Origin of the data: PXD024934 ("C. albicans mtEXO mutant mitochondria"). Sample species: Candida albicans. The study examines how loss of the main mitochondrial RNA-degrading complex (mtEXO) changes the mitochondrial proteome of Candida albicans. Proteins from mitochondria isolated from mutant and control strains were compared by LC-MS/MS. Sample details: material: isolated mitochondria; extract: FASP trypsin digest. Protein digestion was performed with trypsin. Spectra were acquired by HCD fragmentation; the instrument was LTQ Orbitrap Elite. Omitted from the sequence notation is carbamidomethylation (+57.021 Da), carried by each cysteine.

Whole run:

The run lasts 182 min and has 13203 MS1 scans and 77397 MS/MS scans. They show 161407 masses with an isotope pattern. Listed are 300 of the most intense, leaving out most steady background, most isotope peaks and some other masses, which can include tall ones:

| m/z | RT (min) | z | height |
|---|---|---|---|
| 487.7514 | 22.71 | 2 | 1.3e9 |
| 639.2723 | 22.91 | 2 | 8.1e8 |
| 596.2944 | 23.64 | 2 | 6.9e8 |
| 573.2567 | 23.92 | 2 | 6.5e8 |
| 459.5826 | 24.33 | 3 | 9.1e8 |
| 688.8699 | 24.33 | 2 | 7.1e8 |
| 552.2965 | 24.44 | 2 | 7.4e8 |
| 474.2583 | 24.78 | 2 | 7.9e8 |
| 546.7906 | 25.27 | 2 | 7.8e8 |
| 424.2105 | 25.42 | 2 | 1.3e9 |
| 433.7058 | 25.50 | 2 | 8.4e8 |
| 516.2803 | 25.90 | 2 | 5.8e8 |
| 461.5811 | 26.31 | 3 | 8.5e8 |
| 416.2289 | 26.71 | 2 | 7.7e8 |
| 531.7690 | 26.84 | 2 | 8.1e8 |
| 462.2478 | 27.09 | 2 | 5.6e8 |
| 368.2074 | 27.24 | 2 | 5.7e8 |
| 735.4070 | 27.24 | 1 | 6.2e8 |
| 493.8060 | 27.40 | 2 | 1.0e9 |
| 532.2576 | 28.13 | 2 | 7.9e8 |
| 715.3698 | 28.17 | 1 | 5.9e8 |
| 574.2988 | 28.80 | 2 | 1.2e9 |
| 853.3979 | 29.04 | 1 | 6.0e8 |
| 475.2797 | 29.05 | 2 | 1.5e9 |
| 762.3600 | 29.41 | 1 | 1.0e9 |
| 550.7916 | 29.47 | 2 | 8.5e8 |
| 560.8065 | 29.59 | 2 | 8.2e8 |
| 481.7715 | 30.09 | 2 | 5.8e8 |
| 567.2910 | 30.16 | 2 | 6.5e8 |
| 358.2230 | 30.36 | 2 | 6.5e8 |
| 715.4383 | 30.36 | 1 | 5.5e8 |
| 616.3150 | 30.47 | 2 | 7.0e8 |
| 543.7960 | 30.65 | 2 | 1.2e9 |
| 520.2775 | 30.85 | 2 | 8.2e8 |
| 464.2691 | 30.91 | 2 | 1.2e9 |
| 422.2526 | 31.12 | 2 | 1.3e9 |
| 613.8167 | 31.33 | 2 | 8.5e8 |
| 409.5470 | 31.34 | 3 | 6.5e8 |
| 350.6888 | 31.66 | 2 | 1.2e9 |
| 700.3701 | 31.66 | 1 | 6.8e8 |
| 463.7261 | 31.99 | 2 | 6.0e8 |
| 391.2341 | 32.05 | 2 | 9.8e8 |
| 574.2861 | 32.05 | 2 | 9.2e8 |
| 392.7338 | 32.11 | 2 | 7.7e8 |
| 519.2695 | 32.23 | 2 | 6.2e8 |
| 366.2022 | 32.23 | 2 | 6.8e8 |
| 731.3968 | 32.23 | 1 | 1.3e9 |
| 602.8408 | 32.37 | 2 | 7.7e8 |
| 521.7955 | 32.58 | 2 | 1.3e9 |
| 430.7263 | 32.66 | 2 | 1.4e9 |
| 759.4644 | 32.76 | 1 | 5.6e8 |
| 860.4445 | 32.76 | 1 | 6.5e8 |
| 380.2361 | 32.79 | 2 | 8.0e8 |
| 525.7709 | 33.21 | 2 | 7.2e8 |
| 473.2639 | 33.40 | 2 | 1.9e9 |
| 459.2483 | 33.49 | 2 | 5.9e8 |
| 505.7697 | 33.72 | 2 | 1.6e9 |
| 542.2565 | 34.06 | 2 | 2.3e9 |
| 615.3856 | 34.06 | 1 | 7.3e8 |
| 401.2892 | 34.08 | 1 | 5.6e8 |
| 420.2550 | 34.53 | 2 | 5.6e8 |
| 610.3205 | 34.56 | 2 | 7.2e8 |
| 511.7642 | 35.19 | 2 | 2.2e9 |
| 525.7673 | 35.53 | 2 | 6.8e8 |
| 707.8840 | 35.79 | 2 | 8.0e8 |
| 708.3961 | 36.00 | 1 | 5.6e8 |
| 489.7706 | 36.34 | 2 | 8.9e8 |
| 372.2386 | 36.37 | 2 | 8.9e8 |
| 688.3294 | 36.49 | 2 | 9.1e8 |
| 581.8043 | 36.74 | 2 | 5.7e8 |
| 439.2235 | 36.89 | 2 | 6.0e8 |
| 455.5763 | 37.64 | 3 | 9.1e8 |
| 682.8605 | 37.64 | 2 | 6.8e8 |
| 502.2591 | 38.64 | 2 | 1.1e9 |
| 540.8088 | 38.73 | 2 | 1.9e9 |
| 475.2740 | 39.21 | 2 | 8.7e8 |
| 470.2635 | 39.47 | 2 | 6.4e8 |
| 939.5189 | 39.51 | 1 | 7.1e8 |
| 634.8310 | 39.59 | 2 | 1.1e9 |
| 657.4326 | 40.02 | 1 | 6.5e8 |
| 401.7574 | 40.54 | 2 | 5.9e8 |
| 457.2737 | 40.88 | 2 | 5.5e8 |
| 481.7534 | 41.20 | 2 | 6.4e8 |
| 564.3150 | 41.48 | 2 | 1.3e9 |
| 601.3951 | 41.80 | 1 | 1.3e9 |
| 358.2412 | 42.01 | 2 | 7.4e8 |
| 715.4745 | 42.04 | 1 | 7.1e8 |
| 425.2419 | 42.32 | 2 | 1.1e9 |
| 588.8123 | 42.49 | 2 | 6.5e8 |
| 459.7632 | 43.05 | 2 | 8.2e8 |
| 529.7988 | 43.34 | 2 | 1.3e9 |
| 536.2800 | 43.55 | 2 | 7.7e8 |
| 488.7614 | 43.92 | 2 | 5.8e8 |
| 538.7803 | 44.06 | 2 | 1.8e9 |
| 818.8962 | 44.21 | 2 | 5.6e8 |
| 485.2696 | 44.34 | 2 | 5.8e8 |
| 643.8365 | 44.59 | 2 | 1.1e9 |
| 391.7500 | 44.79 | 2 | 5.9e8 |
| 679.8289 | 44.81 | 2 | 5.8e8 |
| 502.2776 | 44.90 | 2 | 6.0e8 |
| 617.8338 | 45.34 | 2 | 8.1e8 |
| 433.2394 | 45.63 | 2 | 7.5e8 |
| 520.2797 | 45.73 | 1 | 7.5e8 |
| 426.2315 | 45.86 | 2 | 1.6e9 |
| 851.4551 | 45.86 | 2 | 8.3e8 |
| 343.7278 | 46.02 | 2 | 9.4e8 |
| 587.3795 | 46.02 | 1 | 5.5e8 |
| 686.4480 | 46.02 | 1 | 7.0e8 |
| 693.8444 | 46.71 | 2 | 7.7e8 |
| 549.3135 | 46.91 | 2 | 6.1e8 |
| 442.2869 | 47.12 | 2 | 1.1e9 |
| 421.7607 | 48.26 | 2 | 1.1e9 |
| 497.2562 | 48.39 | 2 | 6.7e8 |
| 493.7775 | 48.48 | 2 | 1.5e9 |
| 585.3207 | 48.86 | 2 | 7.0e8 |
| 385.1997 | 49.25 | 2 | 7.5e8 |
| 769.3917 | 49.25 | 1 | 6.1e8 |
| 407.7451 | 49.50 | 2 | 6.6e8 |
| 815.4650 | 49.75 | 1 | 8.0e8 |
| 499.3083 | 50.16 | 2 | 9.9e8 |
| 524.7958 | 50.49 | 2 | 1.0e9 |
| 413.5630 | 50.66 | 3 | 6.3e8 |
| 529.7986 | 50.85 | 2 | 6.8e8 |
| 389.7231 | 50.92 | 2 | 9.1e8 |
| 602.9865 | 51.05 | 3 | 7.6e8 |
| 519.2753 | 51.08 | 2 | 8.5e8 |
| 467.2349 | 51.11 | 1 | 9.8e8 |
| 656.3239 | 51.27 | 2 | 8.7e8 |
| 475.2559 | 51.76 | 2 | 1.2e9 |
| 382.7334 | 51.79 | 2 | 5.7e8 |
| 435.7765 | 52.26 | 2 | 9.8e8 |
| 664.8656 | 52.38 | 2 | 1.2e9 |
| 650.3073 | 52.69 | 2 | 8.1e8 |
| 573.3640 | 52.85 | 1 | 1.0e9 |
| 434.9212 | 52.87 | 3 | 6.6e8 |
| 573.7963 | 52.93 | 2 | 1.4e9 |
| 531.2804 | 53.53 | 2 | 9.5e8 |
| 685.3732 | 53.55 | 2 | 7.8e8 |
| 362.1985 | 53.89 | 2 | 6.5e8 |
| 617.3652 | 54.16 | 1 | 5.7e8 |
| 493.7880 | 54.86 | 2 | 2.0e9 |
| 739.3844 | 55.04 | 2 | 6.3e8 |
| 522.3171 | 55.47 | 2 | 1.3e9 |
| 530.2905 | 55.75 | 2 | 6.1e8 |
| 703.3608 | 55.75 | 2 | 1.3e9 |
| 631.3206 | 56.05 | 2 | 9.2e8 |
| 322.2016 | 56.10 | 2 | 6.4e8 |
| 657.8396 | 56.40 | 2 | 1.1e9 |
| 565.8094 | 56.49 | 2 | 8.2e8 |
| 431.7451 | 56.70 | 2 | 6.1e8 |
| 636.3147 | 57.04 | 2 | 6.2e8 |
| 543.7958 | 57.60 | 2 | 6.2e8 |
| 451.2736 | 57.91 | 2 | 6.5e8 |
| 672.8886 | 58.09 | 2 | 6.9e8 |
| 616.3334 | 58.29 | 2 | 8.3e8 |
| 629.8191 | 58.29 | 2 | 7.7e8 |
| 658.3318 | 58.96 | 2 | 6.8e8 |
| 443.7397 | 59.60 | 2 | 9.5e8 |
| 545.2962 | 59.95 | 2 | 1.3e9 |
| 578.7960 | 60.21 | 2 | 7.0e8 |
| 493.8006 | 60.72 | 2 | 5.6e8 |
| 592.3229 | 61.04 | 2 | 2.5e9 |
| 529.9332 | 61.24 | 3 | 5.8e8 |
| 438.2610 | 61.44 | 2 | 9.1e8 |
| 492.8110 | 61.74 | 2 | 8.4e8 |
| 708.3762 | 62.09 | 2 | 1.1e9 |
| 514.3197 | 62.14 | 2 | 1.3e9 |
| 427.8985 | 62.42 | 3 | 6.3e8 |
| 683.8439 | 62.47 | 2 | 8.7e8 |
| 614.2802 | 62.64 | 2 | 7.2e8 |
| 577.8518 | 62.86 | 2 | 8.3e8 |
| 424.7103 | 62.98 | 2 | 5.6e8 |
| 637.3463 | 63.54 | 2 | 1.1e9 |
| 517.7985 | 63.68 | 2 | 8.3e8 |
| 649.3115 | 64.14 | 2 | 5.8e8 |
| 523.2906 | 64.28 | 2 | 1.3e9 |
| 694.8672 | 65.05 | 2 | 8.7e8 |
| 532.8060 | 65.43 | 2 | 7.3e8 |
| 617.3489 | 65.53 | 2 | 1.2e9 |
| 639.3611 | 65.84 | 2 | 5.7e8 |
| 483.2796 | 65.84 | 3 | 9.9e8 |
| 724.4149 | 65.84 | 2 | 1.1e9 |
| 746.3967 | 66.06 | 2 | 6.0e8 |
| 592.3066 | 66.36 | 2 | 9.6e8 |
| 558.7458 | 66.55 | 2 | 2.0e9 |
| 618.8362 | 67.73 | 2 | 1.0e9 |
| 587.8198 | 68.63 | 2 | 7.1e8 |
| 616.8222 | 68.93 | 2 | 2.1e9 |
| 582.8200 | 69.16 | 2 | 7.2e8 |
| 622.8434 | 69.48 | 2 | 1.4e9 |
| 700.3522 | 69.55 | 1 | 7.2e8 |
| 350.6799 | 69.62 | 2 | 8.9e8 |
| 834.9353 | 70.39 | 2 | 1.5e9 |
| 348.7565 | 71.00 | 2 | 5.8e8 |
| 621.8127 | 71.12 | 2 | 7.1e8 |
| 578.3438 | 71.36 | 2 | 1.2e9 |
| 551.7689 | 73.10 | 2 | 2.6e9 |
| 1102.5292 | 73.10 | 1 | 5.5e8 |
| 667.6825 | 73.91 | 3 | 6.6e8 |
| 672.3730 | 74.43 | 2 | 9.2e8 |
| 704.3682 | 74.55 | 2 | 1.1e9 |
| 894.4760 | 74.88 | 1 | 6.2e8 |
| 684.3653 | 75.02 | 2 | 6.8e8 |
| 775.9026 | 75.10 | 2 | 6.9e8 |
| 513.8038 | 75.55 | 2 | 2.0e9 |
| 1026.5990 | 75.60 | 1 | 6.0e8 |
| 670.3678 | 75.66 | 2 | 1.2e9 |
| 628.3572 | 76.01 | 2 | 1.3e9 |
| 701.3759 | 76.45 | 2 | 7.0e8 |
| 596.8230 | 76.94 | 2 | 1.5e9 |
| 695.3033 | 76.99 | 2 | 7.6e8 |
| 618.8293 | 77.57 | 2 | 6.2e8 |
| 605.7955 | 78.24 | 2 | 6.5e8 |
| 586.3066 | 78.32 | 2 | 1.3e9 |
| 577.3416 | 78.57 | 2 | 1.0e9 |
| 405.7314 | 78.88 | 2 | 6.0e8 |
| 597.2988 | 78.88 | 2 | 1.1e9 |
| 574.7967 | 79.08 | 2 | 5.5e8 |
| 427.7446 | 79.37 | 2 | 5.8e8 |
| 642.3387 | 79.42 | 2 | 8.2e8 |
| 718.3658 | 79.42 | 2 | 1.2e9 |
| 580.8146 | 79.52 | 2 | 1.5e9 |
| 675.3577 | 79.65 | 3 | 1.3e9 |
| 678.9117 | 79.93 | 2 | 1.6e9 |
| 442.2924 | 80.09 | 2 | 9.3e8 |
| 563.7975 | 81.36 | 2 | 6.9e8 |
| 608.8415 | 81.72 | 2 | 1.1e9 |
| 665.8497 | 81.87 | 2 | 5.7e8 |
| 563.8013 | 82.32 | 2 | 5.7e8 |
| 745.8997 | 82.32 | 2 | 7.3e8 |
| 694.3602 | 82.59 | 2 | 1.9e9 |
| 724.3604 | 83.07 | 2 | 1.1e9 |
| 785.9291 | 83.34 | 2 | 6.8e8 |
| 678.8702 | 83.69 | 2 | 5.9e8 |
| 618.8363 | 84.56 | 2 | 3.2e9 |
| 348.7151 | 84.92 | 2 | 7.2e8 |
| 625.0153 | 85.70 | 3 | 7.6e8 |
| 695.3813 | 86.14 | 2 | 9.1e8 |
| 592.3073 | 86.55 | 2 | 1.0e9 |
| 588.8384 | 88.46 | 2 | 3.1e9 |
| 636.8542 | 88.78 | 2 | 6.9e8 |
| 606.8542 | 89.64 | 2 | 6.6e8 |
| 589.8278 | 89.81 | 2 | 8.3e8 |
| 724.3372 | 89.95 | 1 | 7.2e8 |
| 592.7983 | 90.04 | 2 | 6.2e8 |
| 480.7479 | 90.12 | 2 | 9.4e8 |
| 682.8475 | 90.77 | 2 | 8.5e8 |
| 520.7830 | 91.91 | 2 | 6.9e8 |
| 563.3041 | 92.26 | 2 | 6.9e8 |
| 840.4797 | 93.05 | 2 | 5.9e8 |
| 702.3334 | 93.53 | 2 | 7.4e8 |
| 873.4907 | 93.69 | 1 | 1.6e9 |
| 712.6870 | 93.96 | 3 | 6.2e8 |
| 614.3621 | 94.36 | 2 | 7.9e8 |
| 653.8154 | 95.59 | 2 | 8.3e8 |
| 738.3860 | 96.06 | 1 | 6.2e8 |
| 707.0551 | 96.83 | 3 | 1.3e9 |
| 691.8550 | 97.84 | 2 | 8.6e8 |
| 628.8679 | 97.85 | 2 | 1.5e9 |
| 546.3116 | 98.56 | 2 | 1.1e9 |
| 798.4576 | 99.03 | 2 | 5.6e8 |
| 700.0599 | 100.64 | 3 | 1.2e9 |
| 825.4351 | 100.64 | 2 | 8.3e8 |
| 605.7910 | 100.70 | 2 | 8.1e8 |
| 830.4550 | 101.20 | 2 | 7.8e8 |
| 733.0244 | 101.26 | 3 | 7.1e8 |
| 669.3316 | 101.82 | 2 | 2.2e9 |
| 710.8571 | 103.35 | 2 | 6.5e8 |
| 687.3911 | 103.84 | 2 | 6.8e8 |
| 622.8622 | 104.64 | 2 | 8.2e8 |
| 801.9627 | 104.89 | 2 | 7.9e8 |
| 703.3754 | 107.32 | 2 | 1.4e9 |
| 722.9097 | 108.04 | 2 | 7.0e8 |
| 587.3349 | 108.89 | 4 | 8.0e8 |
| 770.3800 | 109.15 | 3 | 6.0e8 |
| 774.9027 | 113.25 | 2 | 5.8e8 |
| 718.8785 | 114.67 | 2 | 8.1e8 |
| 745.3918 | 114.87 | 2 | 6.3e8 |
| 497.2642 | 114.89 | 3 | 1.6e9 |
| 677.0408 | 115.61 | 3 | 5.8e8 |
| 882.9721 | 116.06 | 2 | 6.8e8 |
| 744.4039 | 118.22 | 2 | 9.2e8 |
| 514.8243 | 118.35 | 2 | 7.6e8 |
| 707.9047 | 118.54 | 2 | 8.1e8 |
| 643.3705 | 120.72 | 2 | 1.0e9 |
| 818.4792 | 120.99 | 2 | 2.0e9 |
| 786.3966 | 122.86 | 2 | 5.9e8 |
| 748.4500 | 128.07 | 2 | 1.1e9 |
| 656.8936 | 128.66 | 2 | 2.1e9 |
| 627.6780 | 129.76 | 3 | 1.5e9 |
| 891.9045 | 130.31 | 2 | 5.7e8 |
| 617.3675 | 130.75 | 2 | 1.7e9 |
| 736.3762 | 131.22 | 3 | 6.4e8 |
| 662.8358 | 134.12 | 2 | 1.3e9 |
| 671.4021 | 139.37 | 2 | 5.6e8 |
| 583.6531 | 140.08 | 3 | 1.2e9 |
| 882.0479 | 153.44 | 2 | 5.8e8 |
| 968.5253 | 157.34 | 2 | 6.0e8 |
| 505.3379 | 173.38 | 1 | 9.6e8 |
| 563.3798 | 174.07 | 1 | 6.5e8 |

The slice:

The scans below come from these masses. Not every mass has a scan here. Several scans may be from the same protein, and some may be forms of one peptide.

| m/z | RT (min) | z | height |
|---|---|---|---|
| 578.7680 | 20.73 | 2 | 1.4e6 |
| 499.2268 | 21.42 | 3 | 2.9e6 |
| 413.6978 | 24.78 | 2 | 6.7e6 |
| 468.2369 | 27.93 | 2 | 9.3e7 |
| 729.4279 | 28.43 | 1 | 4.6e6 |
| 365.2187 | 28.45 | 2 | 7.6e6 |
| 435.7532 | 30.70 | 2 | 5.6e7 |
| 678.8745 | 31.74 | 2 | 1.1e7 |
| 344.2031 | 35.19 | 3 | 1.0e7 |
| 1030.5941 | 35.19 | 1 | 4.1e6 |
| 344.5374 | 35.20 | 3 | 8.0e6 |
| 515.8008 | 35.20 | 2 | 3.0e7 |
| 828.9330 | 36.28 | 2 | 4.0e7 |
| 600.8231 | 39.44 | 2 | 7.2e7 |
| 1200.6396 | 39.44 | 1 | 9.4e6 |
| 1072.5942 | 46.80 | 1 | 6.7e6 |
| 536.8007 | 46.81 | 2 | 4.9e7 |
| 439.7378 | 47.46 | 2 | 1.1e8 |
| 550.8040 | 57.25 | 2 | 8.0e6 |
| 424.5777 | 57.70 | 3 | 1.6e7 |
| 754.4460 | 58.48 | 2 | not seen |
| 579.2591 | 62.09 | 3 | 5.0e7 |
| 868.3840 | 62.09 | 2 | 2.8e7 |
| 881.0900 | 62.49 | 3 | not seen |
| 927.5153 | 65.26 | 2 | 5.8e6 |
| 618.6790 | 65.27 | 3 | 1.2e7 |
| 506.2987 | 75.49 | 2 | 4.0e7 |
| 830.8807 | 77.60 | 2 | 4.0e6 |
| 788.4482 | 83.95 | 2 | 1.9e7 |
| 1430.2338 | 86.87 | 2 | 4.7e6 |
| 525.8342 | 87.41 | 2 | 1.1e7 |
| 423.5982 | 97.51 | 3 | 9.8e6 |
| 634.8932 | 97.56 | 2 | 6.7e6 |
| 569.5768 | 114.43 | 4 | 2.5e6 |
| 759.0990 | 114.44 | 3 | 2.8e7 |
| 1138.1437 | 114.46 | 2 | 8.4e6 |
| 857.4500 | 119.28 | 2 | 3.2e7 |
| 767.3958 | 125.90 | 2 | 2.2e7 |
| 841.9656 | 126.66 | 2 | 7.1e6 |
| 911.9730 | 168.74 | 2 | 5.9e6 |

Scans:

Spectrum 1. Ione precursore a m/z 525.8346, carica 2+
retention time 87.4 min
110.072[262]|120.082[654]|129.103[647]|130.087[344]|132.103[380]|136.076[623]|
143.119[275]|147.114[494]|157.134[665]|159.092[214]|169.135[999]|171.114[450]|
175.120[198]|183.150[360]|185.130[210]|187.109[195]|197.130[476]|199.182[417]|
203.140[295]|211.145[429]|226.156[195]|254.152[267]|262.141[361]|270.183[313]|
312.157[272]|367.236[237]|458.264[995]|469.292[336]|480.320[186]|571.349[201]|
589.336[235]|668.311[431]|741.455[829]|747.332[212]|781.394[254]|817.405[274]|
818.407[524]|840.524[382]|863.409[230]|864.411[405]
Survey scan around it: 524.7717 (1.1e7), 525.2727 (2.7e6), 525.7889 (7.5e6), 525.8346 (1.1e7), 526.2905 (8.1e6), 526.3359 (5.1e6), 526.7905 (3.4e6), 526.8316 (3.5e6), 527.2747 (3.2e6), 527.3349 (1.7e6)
Interpretation: LPVGILPVDK
Est. probability: 99%
Next best: -
Fragment matches: 147.114: y1, 262.141: y2, 458.264: y4, 571.349: y5, 741.455: y7, 840.524: y8, 469.292: y9++, 211.145: b2, 367.236: b4, 480.320: b5, 129.103: y1-H2O, 130.087: y1-NH3, 183.150: a2, 254.152: internal PVG, 270.183: internal VGI, 312.157: internal PVD

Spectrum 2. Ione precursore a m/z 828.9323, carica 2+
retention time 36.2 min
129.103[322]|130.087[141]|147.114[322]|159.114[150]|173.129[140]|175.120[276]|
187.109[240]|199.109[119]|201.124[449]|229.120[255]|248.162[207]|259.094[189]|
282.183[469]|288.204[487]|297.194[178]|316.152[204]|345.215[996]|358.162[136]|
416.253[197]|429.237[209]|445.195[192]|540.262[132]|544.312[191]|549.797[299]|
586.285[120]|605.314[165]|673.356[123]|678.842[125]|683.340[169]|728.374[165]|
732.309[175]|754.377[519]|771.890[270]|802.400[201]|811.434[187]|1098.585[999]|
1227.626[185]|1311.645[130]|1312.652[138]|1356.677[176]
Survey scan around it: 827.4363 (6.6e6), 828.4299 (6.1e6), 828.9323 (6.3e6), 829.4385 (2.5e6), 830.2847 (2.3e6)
Interpretation: ISVEEPAKEEGAAPTK picked at isotope +1
Est. probability: 99%
Next best: -
Fragment matches: 147.114: y1, 248.162: y2, 345.215: y3, 416.253: y4, 544.312: y6, 673.356: y7, 802.400: y8, 1098.585: y11, 549.797: y11++, 1227.626: y12, 1356.677: y13, 678.842: y13++, 728.374: y14++, 771.890: y15++, 201.124: b2, 429.237: b4, 1311.645: b13, 129.103: y1-H2O, 130.087: y1-NH3, 605.314: y12-H2O++, 282.183: b3-H2O, 173.129: a2, 159.114: internal SV-CO, 187.109: internal SV, 199.109: internal PT, 229.120: internal VE, 259.094: internal EE, 297.194: internal PAK, 316.152: internal SVE, 358.162: internal VEE, 445.195: internal SVEE, 1312.652: b13 isotope

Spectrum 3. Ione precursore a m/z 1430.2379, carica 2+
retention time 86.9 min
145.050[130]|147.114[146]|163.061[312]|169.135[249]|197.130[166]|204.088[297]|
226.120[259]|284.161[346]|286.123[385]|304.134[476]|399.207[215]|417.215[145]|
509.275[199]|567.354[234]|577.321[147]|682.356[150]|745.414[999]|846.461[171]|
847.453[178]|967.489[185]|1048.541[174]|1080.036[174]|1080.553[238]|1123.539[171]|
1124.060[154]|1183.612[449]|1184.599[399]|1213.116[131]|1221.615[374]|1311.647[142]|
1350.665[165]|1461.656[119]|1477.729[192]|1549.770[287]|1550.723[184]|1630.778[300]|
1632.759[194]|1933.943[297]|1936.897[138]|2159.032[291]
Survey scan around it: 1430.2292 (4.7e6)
Interpretation: MATLPVSPQPSSLAQNSTTTTPATTVEK picked at isotope +1
Est. probability: 90%
Next best: -
Fragment matches: 147.114: y1, 577.321: y5, 745.414: y7, 846.461: y8, 1048.541: y10, 1350.665: y13, 1549.770: y15, 1933.943: y19, 967.489: y19++, 1080.036: y21++, 1123.539: y22++, 1221.615: y24++, 304.134: b3, 417.215: b4, 1213.116: y24-NH3++, 286.123: b3-H2O, 399.207: b4-H2O, 682.356: b7-H2O, 169.135: internal PV-CO, 197.130: internal PV, 226.120: internal PQ, 284.161: internal PVS, 509.275: internal PVSPQ

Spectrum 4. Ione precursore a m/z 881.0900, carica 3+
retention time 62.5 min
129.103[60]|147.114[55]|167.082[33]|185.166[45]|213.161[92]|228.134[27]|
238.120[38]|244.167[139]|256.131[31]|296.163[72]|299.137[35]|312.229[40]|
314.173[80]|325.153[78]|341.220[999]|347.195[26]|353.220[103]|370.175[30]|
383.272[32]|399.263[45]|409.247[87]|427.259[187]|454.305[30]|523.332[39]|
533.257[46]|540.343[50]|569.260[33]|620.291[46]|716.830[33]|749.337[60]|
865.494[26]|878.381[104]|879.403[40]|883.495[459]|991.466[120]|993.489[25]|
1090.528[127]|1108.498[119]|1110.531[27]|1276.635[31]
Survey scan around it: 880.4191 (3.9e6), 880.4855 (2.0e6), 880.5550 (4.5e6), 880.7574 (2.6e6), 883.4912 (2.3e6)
Interpretation: no peptide assigned

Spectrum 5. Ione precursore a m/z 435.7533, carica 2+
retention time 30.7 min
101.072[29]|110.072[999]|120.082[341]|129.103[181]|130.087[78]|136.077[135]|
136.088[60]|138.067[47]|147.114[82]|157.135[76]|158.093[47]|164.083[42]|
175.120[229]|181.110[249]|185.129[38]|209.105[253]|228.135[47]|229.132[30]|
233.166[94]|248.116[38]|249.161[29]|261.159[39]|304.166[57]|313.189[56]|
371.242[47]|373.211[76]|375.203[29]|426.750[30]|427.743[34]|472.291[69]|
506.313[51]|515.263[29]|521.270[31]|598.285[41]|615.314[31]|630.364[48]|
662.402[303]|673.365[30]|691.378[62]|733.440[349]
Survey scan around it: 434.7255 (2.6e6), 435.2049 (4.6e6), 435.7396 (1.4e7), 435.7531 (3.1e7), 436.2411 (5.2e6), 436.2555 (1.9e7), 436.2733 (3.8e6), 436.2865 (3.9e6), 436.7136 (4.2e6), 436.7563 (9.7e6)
Interpretation: HAGVFIAR
Est. probability: 99%
Next best: -
Fragment matches: 175.120: y1, 506.313: y4, 662.402: y6, 733.440: y7, 209.105: b2, 158.093: y1-NH3, 229.132: y2-NH3, 248.116: b3-H2O, 181.110: a2, 426.750: precursor-H2O++, 157.135: internal IA-CO, 185.129: internal IA, 228.135: internal AGV, 233.166: internal FI-CO, 261.159: internal FI, 304.166: internal GVF, 375.203: internal AGVF, 110.072: Imm-H, 120.082: Imm-F

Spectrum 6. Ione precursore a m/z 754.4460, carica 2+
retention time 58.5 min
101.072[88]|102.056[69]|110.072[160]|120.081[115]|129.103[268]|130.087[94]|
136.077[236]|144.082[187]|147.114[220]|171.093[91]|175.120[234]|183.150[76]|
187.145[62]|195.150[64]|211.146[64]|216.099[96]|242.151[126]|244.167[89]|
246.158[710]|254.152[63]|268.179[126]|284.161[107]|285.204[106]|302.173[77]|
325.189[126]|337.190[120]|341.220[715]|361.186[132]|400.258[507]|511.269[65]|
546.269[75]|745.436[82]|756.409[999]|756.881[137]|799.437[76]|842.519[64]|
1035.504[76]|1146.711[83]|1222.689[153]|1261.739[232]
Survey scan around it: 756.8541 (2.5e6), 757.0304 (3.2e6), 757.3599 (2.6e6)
Interpretation: KRPNVIPIIDDAR picked at isotope +1
Est. probability: 90%
Next best: -
Fragment matches: 175.120: y1, 246.158: y2, 361.186: y3, 799.437: y7, 1222.689: y11, 285.204: b2, 1146.711: b10, 1261.739: b11, 268.179: b2-NH3, 745.436: precursor-NH3++

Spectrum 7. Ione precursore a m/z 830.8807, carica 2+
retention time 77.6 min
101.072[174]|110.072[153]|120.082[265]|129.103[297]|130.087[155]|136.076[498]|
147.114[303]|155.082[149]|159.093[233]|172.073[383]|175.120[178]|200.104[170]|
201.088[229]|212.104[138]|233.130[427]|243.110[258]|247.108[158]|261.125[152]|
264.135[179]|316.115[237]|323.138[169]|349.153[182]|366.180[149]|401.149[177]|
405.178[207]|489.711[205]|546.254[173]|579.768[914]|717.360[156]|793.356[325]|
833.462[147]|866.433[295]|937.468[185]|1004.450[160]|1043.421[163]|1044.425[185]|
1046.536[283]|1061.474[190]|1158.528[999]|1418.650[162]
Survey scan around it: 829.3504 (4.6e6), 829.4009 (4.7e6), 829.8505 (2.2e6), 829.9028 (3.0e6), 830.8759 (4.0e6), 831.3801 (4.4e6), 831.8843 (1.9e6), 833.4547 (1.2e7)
Interpretation: GNAPYPGPNPQMMMR
Est. probability: 99%
Next best: -
Fragment matches: 175.120: y1, 793.356: y6, 1004.450: y8, 1061.474: y9, 1158.528: y10, 579.768: y10++, 1418.650: y12, 172.073: b2, 243.110: b3, 323.138: b4-NH3, 155.082: internal PG, 212.104: internal PN, 233.130: internal PY-CO, 261.125: internal PY, 366.180: internal PGPN, 101.072: Imm-Q, 136.076: Imm-Y

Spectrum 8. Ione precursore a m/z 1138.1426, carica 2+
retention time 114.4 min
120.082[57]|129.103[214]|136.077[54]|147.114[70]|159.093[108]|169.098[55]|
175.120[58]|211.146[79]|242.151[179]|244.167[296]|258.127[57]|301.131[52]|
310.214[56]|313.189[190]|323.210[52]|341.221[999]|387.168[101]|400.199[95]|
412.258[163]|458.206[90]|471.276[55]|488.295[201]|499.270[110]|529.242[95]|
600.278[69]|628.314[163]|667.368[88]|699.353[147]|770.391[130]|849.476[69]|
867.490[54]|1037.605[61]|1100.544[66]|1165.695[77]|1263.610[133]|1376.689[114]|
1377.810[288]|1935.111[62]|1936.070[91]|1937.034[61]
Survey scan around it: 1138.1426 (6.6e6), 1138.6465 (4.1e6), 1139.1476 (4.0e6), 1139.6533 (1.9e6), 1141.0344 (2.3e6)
Interpretation: AAVAWEAAKPLVIEDVTVAPPK
Est. probability: 99%
Next best: -
Fragment matches: 147.114: y1, 244.167: y2, 341.221: y3, 412.258: y4, 1377.810: y13, 242.151: b3, 313.189: b4, 499.270: b5, 628.314: b6, 699.353: b7, 770.391: b8, 129.103: y1-H2O, 323.210: y3-H2O, 471.276: a5, 169.098: internal AP, 211.146: internal PL, 258.127: internal AW, 310.214: internal PLV, 387.168: internal AWE, 458.206: internal AWEA, 667.368: internal PLVIED, 159.093: Imm-W

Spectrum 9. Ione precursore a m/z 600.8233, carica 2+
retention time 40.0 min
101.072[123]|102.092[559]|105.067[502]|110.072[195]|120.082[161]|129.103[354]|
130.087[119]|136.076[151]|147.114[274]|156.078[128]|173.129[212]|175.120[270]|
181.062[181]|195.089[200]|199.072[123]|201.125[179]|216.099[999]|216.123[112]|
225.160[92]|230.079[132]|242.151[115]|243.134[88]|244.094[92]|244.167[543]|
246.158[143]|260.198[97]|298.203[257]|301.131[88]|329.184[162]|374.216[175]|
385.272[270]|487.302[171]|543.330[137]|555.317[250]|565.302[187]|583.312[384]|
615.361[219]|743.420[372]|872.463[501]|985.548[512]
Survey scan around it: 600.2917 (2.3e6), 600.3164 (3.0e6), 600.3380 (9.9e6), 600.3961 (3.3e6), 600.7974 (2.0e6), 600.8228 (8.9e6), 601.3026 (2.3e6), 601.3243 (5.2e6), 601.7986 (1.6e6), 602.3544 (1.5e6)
Interpretation: SQLEQQIQAR
Est. probability: 99%
Next best: -
Fragment matches: 175.120: y1, 246.158: y2, 374.216: y3, 487.302: y4, 615.361: y5, 743.420: y6, 872.463: y7, 985.548: y8, 216.099: b2, 329.184: b3, 199.072: b2-NH3, 101.072: Imm-Q

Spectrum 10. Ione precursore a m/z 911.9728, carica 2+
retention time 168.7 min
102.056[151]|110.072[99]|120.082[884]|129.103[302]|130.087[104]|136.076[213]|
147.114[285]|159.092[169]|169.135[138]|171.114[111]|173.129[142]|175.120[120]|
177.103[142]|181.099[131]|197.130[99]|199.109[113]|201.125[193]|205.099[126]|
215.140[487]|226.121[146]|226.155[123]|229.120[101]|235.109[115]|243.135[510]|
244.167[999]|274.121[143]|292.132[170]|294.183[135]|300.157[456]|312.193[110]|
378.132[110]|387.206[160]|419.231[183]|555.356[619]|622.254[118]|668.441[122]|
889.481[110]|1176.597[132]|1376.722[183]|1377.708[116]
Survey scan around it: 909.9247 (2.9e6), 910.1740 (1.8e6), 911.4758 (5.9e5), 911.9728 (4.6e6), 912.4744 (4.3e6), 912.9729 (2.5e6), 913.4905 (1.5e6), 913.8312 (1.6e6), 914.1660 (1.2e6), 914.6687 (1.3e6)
Interpretation: LEGFSLDDFMLPTIPK
Est. probability: 99%
Next best: -
Fragment matches: 147.114: y1, 244.167: y2, 555.356: y5, 668.441: y6, 1176.597: y10, 1376.722: y12, 243.135: b2, 300.157: b3, 129.103: y1-H2O, 130.087: y1-NH3, 226.155: y2-H2O, 215.140: a2, 171.114: internal PT-CO, 173.129: internal SL-CO, 177.103: internal GF-CO, 181.099: internal PT-H2O, 199.109: internal PT, 201.125: internal SL, 205.099: internal GF, 229.120: internal LD, 235.109: internal FS, 274.121: internal GFS-H2O, 292.132: internal GFS, 294.183: internal LPT-H2O, 312.193: internal LPT, 378.132: internal DDF, 102.056: Imm-E, 120.082: Imm-F

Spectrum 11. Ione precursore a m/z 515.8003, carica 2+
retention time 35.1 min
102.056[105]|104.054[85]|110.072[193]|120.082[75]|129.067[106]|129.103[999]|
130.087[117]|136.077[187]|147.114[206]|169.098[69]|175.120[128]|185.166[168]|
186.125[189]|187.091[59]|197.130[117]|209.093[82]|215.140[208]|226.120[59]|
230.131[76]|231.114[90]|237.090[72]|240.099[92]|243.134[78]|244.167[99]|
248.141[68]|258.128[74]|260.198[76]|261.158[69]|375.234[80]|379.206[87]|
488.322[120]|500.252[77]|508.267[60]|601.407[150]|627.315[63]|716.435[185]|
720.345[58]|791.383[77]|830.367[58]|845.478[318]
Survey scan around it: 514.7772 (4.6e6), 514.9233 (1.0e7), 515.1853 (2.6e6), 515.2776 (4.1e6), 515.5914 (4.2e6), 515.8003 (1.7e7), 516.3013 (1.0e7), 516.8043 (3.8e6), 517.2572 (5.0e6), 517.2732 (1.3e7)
Interpretation: GKEDLLVTR
Est. probability: 99%
Next best: -
Fragment matches: 175.120: y1, 375.234: y3, 488.322: y4, 601.407: y5, 716.435: y6, 845.478: y7, 186.125: b2, 169.098: b2-NH3, 102.056: Imm-E

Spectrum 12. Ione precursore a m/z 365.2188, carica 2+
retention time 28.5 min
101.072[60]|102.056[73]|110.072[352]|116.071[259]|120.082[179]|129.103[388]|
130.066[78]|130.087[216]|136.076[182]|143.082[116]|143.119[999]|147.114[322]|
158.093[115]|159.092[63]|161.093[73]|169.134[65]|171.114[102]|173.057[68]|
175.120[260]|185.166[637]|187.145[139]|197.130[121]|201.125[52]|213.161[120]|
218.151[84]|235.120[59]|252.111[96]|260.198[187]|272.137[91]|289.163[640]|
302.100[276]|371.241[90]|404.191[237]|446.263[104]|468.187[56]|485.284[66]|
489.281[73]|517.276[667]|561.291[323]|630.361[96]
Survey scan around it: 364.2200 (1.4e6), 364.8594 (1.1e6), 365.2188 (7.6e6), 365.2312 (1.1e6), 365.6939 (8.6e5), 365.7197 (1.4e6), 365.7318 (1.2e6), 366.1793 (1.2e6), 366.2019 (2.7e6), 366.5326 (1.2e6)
Interpretation: VIIDGGR
Est. probability: 99%
Next best: -
Fragment matches: 175.120: y1, 289.163: y3, 404.191: y4, 517.276: y5, 630.361: y6, 213.161: b2, 158.093: y1-NH3, 272.137: y3-NH3, 185.166: a2

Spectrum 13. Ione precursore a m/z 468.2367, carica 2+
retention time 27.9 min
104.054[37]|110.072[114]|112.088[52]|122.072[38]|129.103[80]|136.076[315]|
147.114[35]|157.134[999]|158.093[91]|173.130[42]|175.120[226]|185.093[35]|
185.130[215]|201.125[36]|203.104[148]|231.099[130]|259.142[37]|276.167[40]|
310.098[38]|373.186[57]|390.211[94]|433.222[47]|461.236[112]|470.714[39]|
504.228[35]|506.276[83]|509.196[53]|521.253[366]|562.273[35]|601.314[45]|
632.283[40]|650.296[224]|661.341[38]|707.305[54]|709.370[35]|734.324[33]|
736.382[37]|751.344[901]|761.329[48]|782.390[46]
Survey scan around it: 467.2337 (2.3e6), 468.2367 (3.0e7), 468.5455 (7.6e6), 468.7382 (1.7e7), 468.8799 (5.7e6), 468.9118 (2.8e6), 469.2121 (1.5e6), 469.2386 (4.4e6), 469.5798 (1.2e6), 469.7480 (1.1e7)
Interpretation: AITEMNTR
Est. probability: 99%
Next best: -
Fragment matches: 175.120: y1, 276.167: y2, 390.211: y3, 521.253: y4, 650.296: y5, 751.344: y6, 185.130: b2, 158.093: y1-NH3, 259.142: y2-NH3, 373.186: y3-NH3, 504.228: y4-NH3, 632.283: y5-H2O, 734.324: y6-NH3, 157.134: a2, 203.104: internal TE-CO, 231.099: internal TE, 104.054: Imm-M, 112.088: Imm-R-NH3

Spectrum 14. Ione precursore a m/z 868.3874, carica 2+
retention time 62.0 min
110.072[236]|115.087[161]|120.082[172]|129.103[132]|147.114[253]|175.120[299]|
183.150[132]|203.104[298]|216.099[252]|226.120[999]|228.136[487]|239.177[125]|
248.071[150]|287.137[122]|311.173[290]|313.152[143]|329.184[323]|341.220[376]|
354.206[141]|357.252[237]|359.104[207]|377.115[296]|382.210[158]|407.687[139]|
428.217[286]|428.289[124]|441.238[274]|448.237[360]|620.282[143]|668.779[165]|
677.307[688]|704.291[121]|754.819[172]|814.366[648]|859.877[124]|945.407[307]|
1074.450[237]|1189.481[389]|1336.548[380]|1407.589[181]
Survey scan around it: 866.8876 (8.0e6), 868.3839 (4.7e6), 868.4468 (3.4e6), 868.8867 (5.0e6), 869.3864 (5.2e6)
Interpretation: INTAFDEMHGGDCIR
Est. probability: 99%
Next best: -
Fragment matches: 175.120: y1, 448.237: y3, 620.282: y5, 677.307: y6, 814.366: y7, 407.687: y7++, 945.407: y8, 1074.450: y9, 1189.481: y10, 1336.548: y11, 668.779: y11++, 1407.589: y12, 704.291: y12++, 754.819: y13++, 228.136: b2, 329.184: b3, 311.173: b3-H2O, 382.210: b4-H2O, 859.877: precursor-NH3++, 216.099: internal NT, 287.137: internal NTA, 110.072: Imm-H, 120.082: Imm-F

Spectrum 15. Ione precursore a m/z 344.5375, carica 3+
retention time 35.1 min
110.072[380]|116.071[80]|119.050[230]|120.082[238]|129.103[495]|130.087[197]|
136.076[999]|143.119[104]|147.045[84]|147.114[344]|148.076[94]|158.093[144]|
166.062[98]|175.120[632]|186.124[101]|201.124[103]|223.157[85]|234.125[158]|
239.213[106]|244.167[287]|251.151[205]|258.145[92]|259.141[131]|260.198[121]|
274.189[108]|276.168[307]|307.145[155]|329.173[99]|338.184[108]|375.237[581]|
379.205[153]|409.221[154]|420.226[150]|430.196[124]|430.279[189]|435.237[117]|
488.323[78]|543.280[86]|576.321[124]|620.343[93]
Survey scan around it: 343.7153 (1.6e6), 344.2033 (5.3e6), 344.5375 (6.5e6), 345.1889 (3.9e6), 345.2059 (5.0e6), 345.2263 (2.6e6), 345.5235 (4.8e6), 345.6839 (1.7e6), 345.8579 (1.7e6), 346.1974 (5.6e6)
Interpretation: GKEDLLVTR picked at isotope +1
Est. probability: 99%
Next best: -
Fragment matches: 175.120: y1, 276.168: y2, 375.237: y3, 488.323: y4, 186.124: b2, 430.196: b4, 543.280: b5, 158.093: y1-NH3, 259.141: y2-NH3, 420.226: b8-NH3++

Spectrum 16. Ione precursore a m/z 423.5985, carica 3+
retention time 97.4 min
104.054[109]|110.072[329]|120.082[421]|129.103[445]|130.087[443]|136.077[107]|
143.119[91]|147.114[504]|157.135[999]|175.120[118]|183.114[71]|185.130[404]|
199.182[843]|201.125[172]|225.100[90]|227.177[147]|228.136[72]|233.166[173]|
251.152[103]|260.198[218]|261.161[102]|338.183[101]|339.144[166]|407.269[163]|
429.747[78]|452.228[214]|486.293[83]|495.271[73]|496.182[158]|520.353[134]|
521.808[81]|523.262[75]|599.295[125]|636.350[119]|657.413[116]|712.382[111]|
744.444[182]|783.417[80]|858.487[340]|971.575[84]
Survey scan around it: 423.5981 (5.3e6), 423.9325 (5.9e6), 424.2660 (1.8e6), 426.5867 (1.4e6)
Interpretation: IIALNSHLFLK
Est. probability: 99%
Next best: -
Fragment matches: 147.114: y1, 260.198: y2, 407.269: y3, 520.353: y4, 657.413: y5, 744.444: y6, 858.487: y7, 429.747: y7++, 971.575: y8, 486.293: y8++, 521.808: y9++, 227.177: b2, 129.103: y1-H2O, 130.087: y1-NH3, 199.182: a2, 157.135: internal IA-CO, 185.130: internal IA, 225.100: internal SH, 228.136: internal LN, 233.166: internal LF-CO, 251.152: internal HL, 261.161: internal LF, 338.183: internal SHL, 339.144: internal NSH, 452.228: internal LNSH, 110.072: Imm-H, 120.082: Imm-F

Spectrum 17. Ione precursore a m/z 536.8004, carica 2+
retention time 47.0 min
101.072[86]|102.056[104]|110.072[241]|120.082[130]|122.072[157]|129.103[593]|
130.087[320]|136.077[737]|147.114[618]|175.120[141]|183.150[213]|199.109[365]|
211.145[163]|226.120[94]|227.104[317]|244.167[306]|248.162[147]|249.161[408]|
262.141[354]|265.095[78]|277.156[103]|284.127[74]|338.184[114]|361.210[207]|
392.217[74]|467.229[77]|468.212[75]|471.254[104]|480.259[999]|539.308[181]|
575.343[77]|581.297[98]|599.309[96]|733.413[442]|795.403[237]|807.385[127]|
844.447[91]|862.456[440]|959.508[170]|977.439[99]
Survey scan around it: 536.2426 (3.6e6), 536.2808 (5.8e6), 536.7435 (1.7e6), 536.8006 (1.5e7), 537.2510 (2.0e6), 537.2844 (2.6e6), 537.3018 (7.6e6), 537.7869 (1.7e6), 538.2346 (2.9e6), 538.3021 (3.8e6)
Interpretation: LPEGTTIVDK
Est. probability: 99%
Next best: -
Fragment matches: 147.114: y1, 262.141: y2, 361.210: y3, 575.343: y5, 733.413: y7, 862.456: y8, 959.508: y9, 480.259: y9++, 211.145: b2, 599.309: b6, 129.103: y1-H2O, 130.087: y1-NH3, 844.447: y8-H2O, 471.254: y9-H2O++, 581.297: b6-H2O, 183.150: a2, 199.109: internal PE-CO, 227.104: internal PE, 284.127: internal PEG, 102.056: Imm-E

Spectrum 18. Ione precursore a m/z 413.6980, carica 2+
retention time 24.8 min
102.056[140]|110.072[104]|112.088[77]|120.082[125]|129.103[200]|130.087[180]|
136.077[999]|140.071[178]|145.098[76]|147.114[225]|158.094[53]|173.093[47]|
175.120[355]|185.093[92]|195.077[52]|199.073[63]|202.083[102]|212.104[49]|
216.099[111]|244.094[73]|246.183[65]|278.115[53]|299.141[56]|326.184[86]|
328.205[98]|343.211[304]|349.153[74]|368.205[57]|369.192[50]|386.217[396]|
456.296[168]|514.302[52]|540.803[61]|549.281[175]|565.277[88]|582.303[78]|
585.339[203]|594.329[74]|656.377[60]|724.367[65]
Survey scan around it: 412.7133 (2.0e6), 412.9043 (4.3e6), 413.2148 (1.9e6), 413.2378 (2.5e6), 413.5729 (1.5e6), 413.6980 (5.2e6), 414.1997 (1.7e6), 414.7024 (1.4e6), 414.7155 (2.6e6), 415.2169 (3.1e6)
Interpretation: no peptide assigned

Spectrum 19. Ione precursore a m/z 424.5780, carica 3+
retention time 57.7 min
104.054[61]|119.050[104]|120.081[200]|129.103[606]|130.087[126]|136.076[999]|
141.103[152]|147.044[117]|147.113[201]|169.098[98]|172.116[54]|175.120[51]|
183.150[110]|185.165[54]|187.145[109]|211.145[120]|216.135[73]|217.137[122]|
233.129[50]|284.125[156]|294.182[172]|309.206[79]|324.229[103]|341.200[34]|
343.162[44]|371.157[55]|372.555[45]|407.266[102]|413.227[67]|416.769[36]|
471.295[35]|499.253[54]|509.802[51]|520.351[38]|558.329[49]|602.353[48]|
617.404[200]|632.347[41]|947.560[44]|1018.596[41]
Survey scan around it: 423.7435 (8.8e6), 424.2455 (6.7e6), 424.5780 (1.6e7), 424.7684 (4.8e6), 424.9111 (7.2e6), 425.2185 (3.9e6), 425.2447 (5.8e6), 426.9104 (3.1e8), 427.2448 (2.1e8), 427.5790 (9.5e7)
Interpretation: LKVEEFITHR
Est. probability: 55%
Next best: PIVCEKLREK 10%; other 35%
Different peptides fit this precursor.
Fragment matches (top candidate): 175.120: y1, 413.227: y3, 324.229: b3-NH3, 120.081: Imm-F

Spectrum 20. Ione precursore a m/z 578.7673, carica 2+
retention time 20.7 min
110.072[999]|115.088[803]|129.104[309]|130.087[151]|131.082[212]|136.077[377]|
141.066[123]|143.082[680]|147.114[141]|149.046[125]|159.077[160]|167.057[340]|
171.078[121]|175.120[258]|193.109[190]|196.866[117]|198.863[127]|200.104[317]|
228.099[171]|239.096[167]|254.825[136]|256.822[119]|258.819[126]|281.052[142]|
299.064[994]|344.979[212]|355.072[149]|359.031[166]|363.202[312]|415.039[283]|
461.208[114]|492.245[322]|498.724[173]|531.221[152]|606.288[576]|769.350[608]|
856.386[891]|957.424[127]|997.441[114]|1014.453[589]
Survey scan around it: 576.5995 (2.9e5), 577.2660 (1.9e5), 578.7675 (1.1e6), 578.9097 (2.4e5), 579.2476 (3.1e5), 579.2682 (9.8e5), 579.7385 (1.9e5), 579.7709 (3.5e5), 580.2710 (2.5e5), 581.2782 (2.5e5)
Interpretation: AAGTSYNESTR
Est. probability: 99%
Next best: -
Fragment matches: 175.120: y1, 363.202: y3, 492.245: y4, 606.288: y5, 769.350: y6, 856.386: y7, 957.424: y8, 1014.453: y9, 143.082: b2, 200.104: b3, 498.724: y9-H2O++, 115.088: a2, 131.082: internal GT-CO, 141.066: internal GT-H2O, 159.077: internal GT, 136.077: Imm-Y

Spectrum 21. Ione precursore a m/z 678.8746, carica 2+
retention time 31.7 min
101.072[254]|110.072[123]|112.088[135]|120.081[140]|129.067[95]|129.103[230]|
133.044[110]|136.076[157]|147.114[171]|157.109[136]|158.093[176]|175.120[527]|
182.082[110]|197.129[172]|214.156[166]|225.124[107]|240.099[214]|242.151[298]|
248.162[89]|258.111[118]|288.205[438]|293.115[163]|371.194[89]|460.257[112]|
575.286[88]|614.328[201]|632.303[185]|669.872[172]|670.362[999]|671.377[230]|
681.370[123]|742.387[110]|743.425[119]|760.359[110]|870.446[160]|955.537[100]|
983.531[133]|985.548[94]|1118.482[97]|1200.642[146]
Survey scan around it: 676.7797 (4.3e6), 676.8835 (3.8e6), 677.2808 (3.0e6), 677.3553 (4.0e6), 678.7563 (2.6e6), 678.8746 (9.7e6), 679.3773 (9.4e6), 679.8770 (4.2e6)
Against scan 9, this peptide measures about 156.10 Da heavier. Recurring here: scan 9's y1, y6 and y8.
Interpretation: RSQLEQQIQAR
Est. probability: 99%
Next best: -
Fragment matches: 175.120: y1, 743.425: y6, 985.548: y8, 1200.642: y10, 614.328: b5, 742.387: b6, 870.446: b7, 983.531: b8, 157.109: y1-H2O, 158.093: y1-NH3, 955.537: a8, 669.872: precursor-H2O++, 670.362: precursor-NH3++, 371.194: internal QLE, 101.072: Imm-Q, 112.088: Imm-R-NH3

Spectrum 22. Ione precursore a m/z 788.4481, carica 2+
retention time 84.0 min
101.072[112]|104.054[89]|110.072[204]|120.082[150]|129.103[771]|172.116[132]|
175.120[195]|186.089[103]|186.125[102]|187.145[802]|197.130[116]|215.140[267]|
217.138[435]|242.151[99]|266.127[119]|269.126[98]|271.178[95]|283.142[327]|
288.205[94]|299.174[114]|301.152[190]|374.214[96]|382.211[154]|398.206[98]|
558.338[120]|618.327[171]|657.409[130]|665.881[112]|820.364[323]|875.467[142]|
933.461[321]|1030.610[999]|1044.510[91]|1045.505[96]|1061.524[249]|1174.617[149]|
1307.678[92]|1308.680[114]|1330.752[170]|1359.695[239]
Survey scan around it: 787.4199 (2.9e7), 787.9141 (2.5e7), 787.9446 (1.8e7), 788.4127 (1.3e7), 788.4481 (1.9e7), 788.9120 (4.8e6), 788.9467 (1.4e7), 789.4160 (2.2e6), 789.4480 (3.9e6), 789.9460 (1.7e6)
Interpretation: MIN(deam)GKPLYVALAQR picked at isotope +1
Est. probability: 70%
Next best: other 30%
Fragment matches: 175.120: y1, 374.214: y3, 558.338: y5, 657.409: y6, 1030.610: y9, 1330.752: y12, 665.881: y12++, 217.138: a2, 301.152: internal N(deam)GK, 398.206: internal N(deam)GKP, 101.072: Imm-Q, 104.054: Imm-M

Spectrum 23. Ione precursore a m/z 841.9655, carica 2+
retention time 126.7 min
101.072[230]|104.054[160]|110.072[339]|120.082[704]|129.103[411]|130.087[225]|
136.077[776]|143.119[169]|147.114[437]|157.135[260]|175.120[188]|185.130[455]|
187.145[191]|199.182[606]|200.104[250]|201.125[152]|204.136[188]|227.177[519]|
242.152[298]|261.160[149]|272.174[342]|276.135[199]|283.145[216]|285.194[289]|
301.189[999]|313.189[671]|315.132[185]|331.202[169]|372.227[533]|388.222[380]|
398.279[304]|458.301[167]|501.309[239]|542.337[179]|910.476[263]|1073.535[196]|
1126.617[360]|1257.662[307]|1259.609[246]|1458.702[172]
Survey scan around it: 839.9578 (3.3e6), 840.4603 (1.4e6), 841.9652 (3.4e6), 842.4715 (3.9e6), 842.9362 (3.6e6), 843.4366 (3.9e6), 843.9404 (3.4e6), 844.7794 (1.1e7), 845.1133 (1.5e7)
Interpretation: LAAGIMGGIDELGIAPGK
Est. probability: 99%
Next best: -
Fragment matches: 147.114: y1, 204.136: y2, 301.189: y3, 372.227: y4, 542.337: y6, 1126.617: y12, 1257.662: y13, 185.130: b2, 313.189: b4, 129.103: y1-H2O, 130.087: y1-NH3, 157.135: a2, 285.194: a4, 200.104: internal AAG, 242.152: internal AGI, 104.054: Imm-M
Apparently also in the isolation window: ILAQDAYFFDLGPSK, 2+, precursor 842.94. Ions: 227.177: b2, 331.202: y3, 388.222: y4, 501.309: y5, 910.476: y8, 1073.535: y9, 1259.609: y11, 1458.702: y13

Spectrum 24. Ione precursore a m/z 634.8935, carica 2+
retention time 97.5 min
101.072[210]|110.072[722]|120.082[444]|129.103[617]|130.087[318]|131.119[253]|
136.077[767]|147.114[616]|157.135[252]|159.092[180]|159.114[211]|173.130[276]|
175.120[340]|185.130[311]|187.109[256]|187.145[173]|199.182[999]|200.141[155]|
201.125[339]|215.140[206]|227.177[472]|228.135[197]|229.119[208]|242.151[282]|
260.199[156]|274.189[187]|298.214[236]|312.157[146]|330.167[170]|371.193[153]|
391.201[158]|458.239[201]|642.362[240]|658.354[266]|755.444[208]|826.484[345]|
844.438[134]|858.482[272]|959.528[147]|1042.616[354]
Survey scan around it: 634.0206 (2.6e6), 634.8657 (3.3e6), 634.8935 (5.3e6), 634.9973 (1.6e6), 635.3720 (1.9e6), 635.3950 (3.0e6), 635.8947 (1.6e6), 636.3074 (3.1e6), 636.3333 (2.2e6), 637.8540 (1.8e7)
The same neutral mass as scan 16, in a different charge state and at about the same time. The peaks in common include scan 16's b2, y1, y2 and y7.
Interpretation: IIALNSHLFLK
Est. probability: 99%
Next best: -
Fragment matches: 147.114: y1, 260.199: y2, 858.482: y7, 1042.616: y9, 227.177: b2, 298.214: b3, 129.103: y1-H2O, 130.087: y1-NH3, 199.182: a2, 110.072: Imm-H, 120.082: Imm-F
Apparently also in the isolation window: LDTIAIALGPER, 2+, precursor 634.87. Ions: 175.120: y1, 229.119: b2, 330.167: b3, 458.239: y4, 642.362: y6, 755.444: y7, 826.484: y8

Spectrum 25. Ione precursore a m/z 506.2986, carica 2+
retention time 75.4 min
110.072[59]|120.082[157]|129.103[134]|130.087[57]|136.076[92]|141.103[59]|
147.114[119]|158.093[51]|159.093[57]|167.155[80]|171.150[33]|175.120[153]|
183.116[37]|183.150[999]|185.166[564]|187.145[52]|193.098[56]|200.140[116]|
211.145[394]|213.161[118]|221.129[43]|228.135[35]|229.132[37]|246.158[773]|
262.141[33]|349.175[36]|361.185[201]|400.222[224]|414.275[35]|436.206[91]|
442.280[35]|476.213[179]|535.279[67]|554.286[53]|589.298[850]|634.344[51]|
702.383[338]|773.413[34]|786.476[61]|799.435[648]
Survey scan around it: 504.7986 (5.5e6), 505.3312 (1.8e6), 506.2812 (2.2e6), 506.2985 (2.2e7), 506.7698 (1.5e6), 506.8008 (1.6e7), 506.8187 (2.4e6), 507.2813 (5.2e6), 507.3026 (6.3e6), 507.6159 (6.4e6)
Interpretation: VIPIIDDAR
Est. probability: 99%
Next best: -
Fragment matches: 175.120: y1, 246.158: y2, 361.185: y3, 476.213: y4, 589.298: y5, 702.383: y6, 799.435: y7, 400.222: y7++, 213.161: b2, 158.093: y1-NH3, 229.132: y2-NH3, 185.166: a2, 183.150: internal IP-CO, 211.145: internal IP, 554.286: internal PIIDD

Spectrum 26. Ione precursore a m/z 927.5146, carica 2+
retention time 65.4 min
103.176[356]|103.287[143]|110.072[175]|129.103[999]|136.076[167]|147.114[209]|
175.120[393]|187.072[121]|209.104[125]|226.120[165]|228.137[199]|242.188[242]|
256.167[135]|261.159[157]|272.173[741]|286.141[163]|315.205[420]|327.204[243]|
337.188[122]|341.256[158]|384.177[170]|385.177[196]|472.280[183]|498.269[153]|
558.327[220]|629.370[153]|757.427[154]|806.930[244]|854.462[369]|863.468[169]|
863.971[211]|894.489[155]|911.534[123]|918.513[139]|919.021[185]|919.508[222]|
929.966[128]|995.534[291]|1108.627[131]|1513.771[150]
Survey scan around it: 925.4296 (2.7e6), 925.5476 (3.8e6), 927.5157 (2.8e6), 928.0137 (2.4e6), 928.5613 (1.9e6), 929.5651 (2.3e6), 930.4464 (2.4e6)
Interpretation: LKVEEFITHREPLDK
Est. probability: 99%
Next best: -
Fragment matches: 147.114: y1, 472.280: y4, 757.427: y6, 894.489: y7, 995.534: y8, 498.269: y8++, 1108.627: y9, 1513.771: y12, 806.930: y13++, 242.188: b2, 341.256: b3, 854.462: b14++, 129.103: y1-H2O, 918.513: precursor-H2O++, 110.072: Imm-H, 919.021: precursor-H2O++ isotope

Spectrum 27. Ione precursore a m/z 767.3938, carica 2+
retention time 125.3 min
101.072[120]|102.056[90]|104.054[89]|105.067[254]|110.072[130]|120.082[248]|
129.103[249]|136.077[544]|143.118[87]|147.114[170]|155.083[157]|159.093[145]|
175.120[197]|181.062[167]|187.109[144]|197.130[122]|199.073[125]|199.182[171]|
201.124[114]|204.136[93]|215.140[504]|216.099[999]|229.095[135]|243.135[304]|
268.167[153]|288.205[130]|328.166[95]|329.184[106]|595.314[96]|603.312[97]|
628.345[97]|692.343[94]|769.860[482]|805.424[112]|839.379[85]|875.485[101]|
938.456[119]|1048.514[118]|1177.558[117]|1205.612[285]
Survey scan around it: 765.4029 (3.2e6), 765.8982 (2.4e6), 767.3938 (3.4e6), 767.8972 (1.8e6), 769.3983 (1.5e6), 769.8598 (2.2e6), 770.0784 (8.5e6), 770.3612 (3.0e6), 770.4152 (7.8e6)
Interpretation: SQLPGIVEDYLDGK
Est. probability: 99%
Next best: -
Fragment matches: 147.114: y1, 204.136: y2, 595.314: y5, 839.379: y7, 938.456: y8, 1205.612: y11, 603.312: y11++, 216.099: b2, 329.184: b3, 129.103: y1-H2O, 187.109: y2-NH3, 199.073: b2-NH3, 268.167: internal LPG, 101.072: Imm-Q, 102.056: Imm-E, 136.077: Imm-Y

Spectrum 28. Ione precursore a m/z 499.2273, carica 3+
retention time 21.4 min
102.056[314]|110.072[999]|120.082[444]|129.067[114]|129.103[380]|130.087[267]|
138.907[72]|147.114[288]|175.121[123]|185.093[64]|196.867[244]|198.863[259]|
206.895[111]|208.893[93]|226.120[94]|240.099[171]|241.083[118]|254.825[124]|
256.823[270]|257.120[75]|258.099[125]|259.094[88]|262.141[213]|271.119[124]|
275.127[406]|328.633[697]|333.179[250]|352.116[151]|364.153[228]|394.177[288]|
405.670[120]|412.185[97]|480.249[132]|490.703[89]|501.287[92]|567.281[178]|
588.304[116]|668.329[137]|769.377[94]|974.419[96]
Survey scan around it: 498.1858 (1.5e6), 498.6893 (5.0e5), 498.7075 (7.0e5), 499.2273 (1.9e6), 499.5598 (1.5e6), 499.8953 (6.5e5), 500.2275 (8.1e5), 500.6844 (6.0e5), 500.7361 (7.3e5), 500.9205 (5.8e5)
Interpretation: HHHEDATTSFADK
Est. probability: 99%
Next best: -
Fragment matches: 147.114: y1, 262.141: y2, 333.179: y3, 480.249: y4, 567.281: y5, 668.329: y6, 769.377: y7, 275.127: b2, 412.185: b3, 271.119: b4++, 328.633: b5++, 364.153: b6++, 129.103: y1-H2O, 130.087: y1-NH3, 257.120: b2-H2O, 394.177: b3-H2O, 405.670: b7-H2O++, 102.056: Imm-E, 110.072: Imm-H, 120.082: Imm-F

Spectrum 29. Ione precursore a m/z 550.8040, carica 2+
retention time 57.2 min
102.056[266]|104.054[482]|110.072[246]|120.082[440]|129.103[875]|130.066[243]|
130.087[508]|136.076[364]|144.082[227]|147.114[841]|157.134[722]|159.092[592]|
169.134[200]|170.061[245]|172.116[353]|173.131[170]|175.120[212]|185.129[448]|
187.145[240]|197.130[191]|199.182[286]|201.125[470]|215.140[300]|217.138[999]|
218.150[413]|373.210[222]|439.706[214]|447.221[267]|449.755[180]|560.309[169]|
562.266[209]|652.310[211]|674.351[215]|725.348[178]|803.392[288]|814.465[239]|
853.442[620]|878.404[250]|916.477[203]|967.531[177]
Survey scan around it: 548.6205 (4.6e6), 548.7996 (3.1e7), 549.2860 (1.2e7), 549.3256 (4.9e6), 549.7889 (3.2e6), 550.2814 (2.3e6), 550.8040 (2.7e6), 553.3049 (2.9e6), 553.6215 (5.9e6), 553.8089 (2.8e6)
Interpretation: ALIENIGGDAK
Est. probability: 99%
Next best: -
Fragment matches: 147.114: y1, 218.150: y2, 447.221: y5, 560.309: y6, 674.351: y7, 803.392: y8, 916.477: y9, 185.129: b2, 129.103: y1-H2O, 130.087: y1-NH3, 201.125: y2-NH3, 157.134: a2, 102.056: Imm-E

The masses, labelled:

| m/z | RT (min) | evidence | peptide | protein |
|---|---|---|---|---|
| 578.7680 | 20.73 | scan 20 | AAGTSYNESTR | Uncharacterized protein (A0A1D8PSQ6) |
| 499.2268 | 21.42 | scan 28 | HHHEDATTSFADK | SEC3 |
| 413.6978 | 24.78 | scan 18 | no label | - |
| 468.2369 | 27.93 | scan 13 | AITEMNTR | PAB1 |
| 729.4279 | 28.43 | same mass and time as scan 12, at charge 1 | VIIDGGR | SEC3 |
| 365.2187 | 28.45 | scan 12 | VIIDGGR | SEC3 |
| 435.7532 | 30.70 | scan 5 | HAGVFIAR | NOP1 |
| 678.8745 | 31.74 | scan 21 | RSQLEQQIQAR | PAB1 |
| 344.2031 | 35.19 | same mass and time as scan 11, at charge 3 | GKEDLLVTR | NOP1 |
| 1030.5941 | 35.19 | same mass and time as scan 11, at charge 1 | GKEDLLVTR | NOP1 |
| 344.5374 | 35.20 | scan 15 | GKEDLLVTR picked at isotope +1 | NOP1 |
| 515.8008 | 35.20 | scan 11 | GKEDLLVTR | NOP1 |
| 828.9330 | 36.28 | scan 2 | ISVEEPAKEEGAAPTK picked at isotope +1 | NOP1 |
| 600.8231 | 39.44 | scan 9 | SQLEQQIQAR | PAB1 |
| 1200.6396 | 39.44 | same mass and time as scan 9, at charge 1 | SQLEQQIQAR | PAB1 |
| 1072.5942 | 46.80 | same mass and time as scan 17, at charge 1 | LPEGTTIVDK | FDH3 |
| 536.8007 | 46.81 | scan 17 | LPEGTTIVDK | FDH3 |
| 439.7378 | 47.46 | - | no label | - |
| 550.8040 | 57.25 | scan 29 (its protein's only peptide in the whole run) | ALIENIGGDAK | MoaB/Mog domain-containing protein (Q5A8J1) (rests on one peptide) |
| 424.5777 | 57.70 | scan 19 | LKVEEFITHR (uncertain) | FDH3, if the peptide is right |
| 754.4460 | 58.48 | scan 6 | KRPNVIPIIDDAR picked at isotope +1 | NOP1 |
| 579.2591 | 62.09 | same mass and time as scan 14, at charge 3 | INTAFDEMHGGDCIR | FDH3 |
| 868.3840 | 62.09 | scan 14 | INTAFDEMHGGDCIR | FDH3 |
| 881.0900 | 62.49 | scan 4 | no label | - |
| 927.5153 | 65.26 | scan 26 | LKVEEFITHREPLDK | FDH3 |
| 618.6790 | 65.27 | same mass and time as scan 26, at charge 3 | LKVEEFITHREPLDK | FDH3 |
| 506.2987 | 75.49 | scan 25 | VIPIIDDAR | NOP1 |
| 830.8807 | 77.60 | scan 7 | GNAPYPGPNPQMMMR | PAB1 |
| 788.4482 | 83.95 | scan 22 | MIN(deam)GKPLYVALAQR picked at isotope +1 (uncertain) | PAB1, if the peptide is right |
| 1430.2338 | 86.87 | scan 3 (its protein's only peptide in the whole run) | MATLPVSPQPSSLAQNSTTTTPATTVEK picked at isotope +1 | MoaB/Mog domain-containing protein (Q5A8J1) (rests on one peptide) |
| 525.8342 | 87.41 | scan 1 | LPVGILPVDK | Uncharacterized protein (A0A1D8PSQ6) |
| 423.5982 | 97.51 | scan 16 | IIALNSHLFLK | NOP1 |
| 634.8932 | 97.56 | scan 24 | IIALNSHLFLK | NOP1 |
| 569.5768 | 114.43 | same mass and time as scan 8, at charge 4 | AAVAWEAAKPLVIEDVTVAPPK | FDH3 |
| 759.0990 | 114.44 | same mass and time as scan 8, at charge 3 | AAVAWEAAKPLVIEDVTVAPPK | FDH3 |
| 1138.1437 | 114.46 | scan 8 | AAVAWEAAKPLVIEDVTVAPPK | FDH3 |
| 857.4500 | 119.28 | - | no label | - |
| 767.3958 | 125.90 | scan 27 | SQLPGIVEDYLDGK | FDH3 |
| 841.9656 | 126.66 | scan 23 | LAAGIMGGIDELGIAPGK | NOP1 |
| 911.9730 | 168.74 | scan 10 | LEGFSLDDFMLPTIPK | SEC3 |

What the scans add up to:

- Scans 1 and 20: 2 peptides of Uncharacterized protein (CAALFM_CR04390CA, A0A1D8PSQ6). These scans cover residues 549-559 and 564-573 of its 795 residues.
- Scans 2, 5, 6, 11, 15, 16, 23, 24 and 25: 7 peptides of rRNA 2'-O-methyltransferase fibrillarin (NOP1, Q5A0V9). These scans cover residues 82-98, 112-127, 140-157, 202-214 and 241-251 of its 316 residues.
- Scans 3 and 29: 2 peptides of MoaB/Mog domain-containing protein (CAALFM_C603820CA, Q5A8J1). These scans cover residues 152-179 and 294-304 of its 316 residues.
- Scans 7, 9, 13 and 21: 4 peptides of Polyadenylate-binding protein, cytoplasmic and nuclear (PAB1, Q5AI15). These scans cover residues 392-399, 418-428 and 463-477 of its 629 residues. Scan 22 may belong here too.
- Scans 8, 14, 17, 26 and 27: 5 peptides of S-(hydroxymethyl)glutathione dehydrogenase (FDH3, A0A1D8PU61). These scans cover residues 14-35, 250-259 and 332-375 of its 381 residues. Scan 19 may belong here too.
- Scans 10, 12 and 28: 3 peptides of GTP-Rho binding exocyst subunit (SEC3, A0A1D8PMI1). These scans cover residues 121-127, 251-266 and 559-571 of its 790 residues.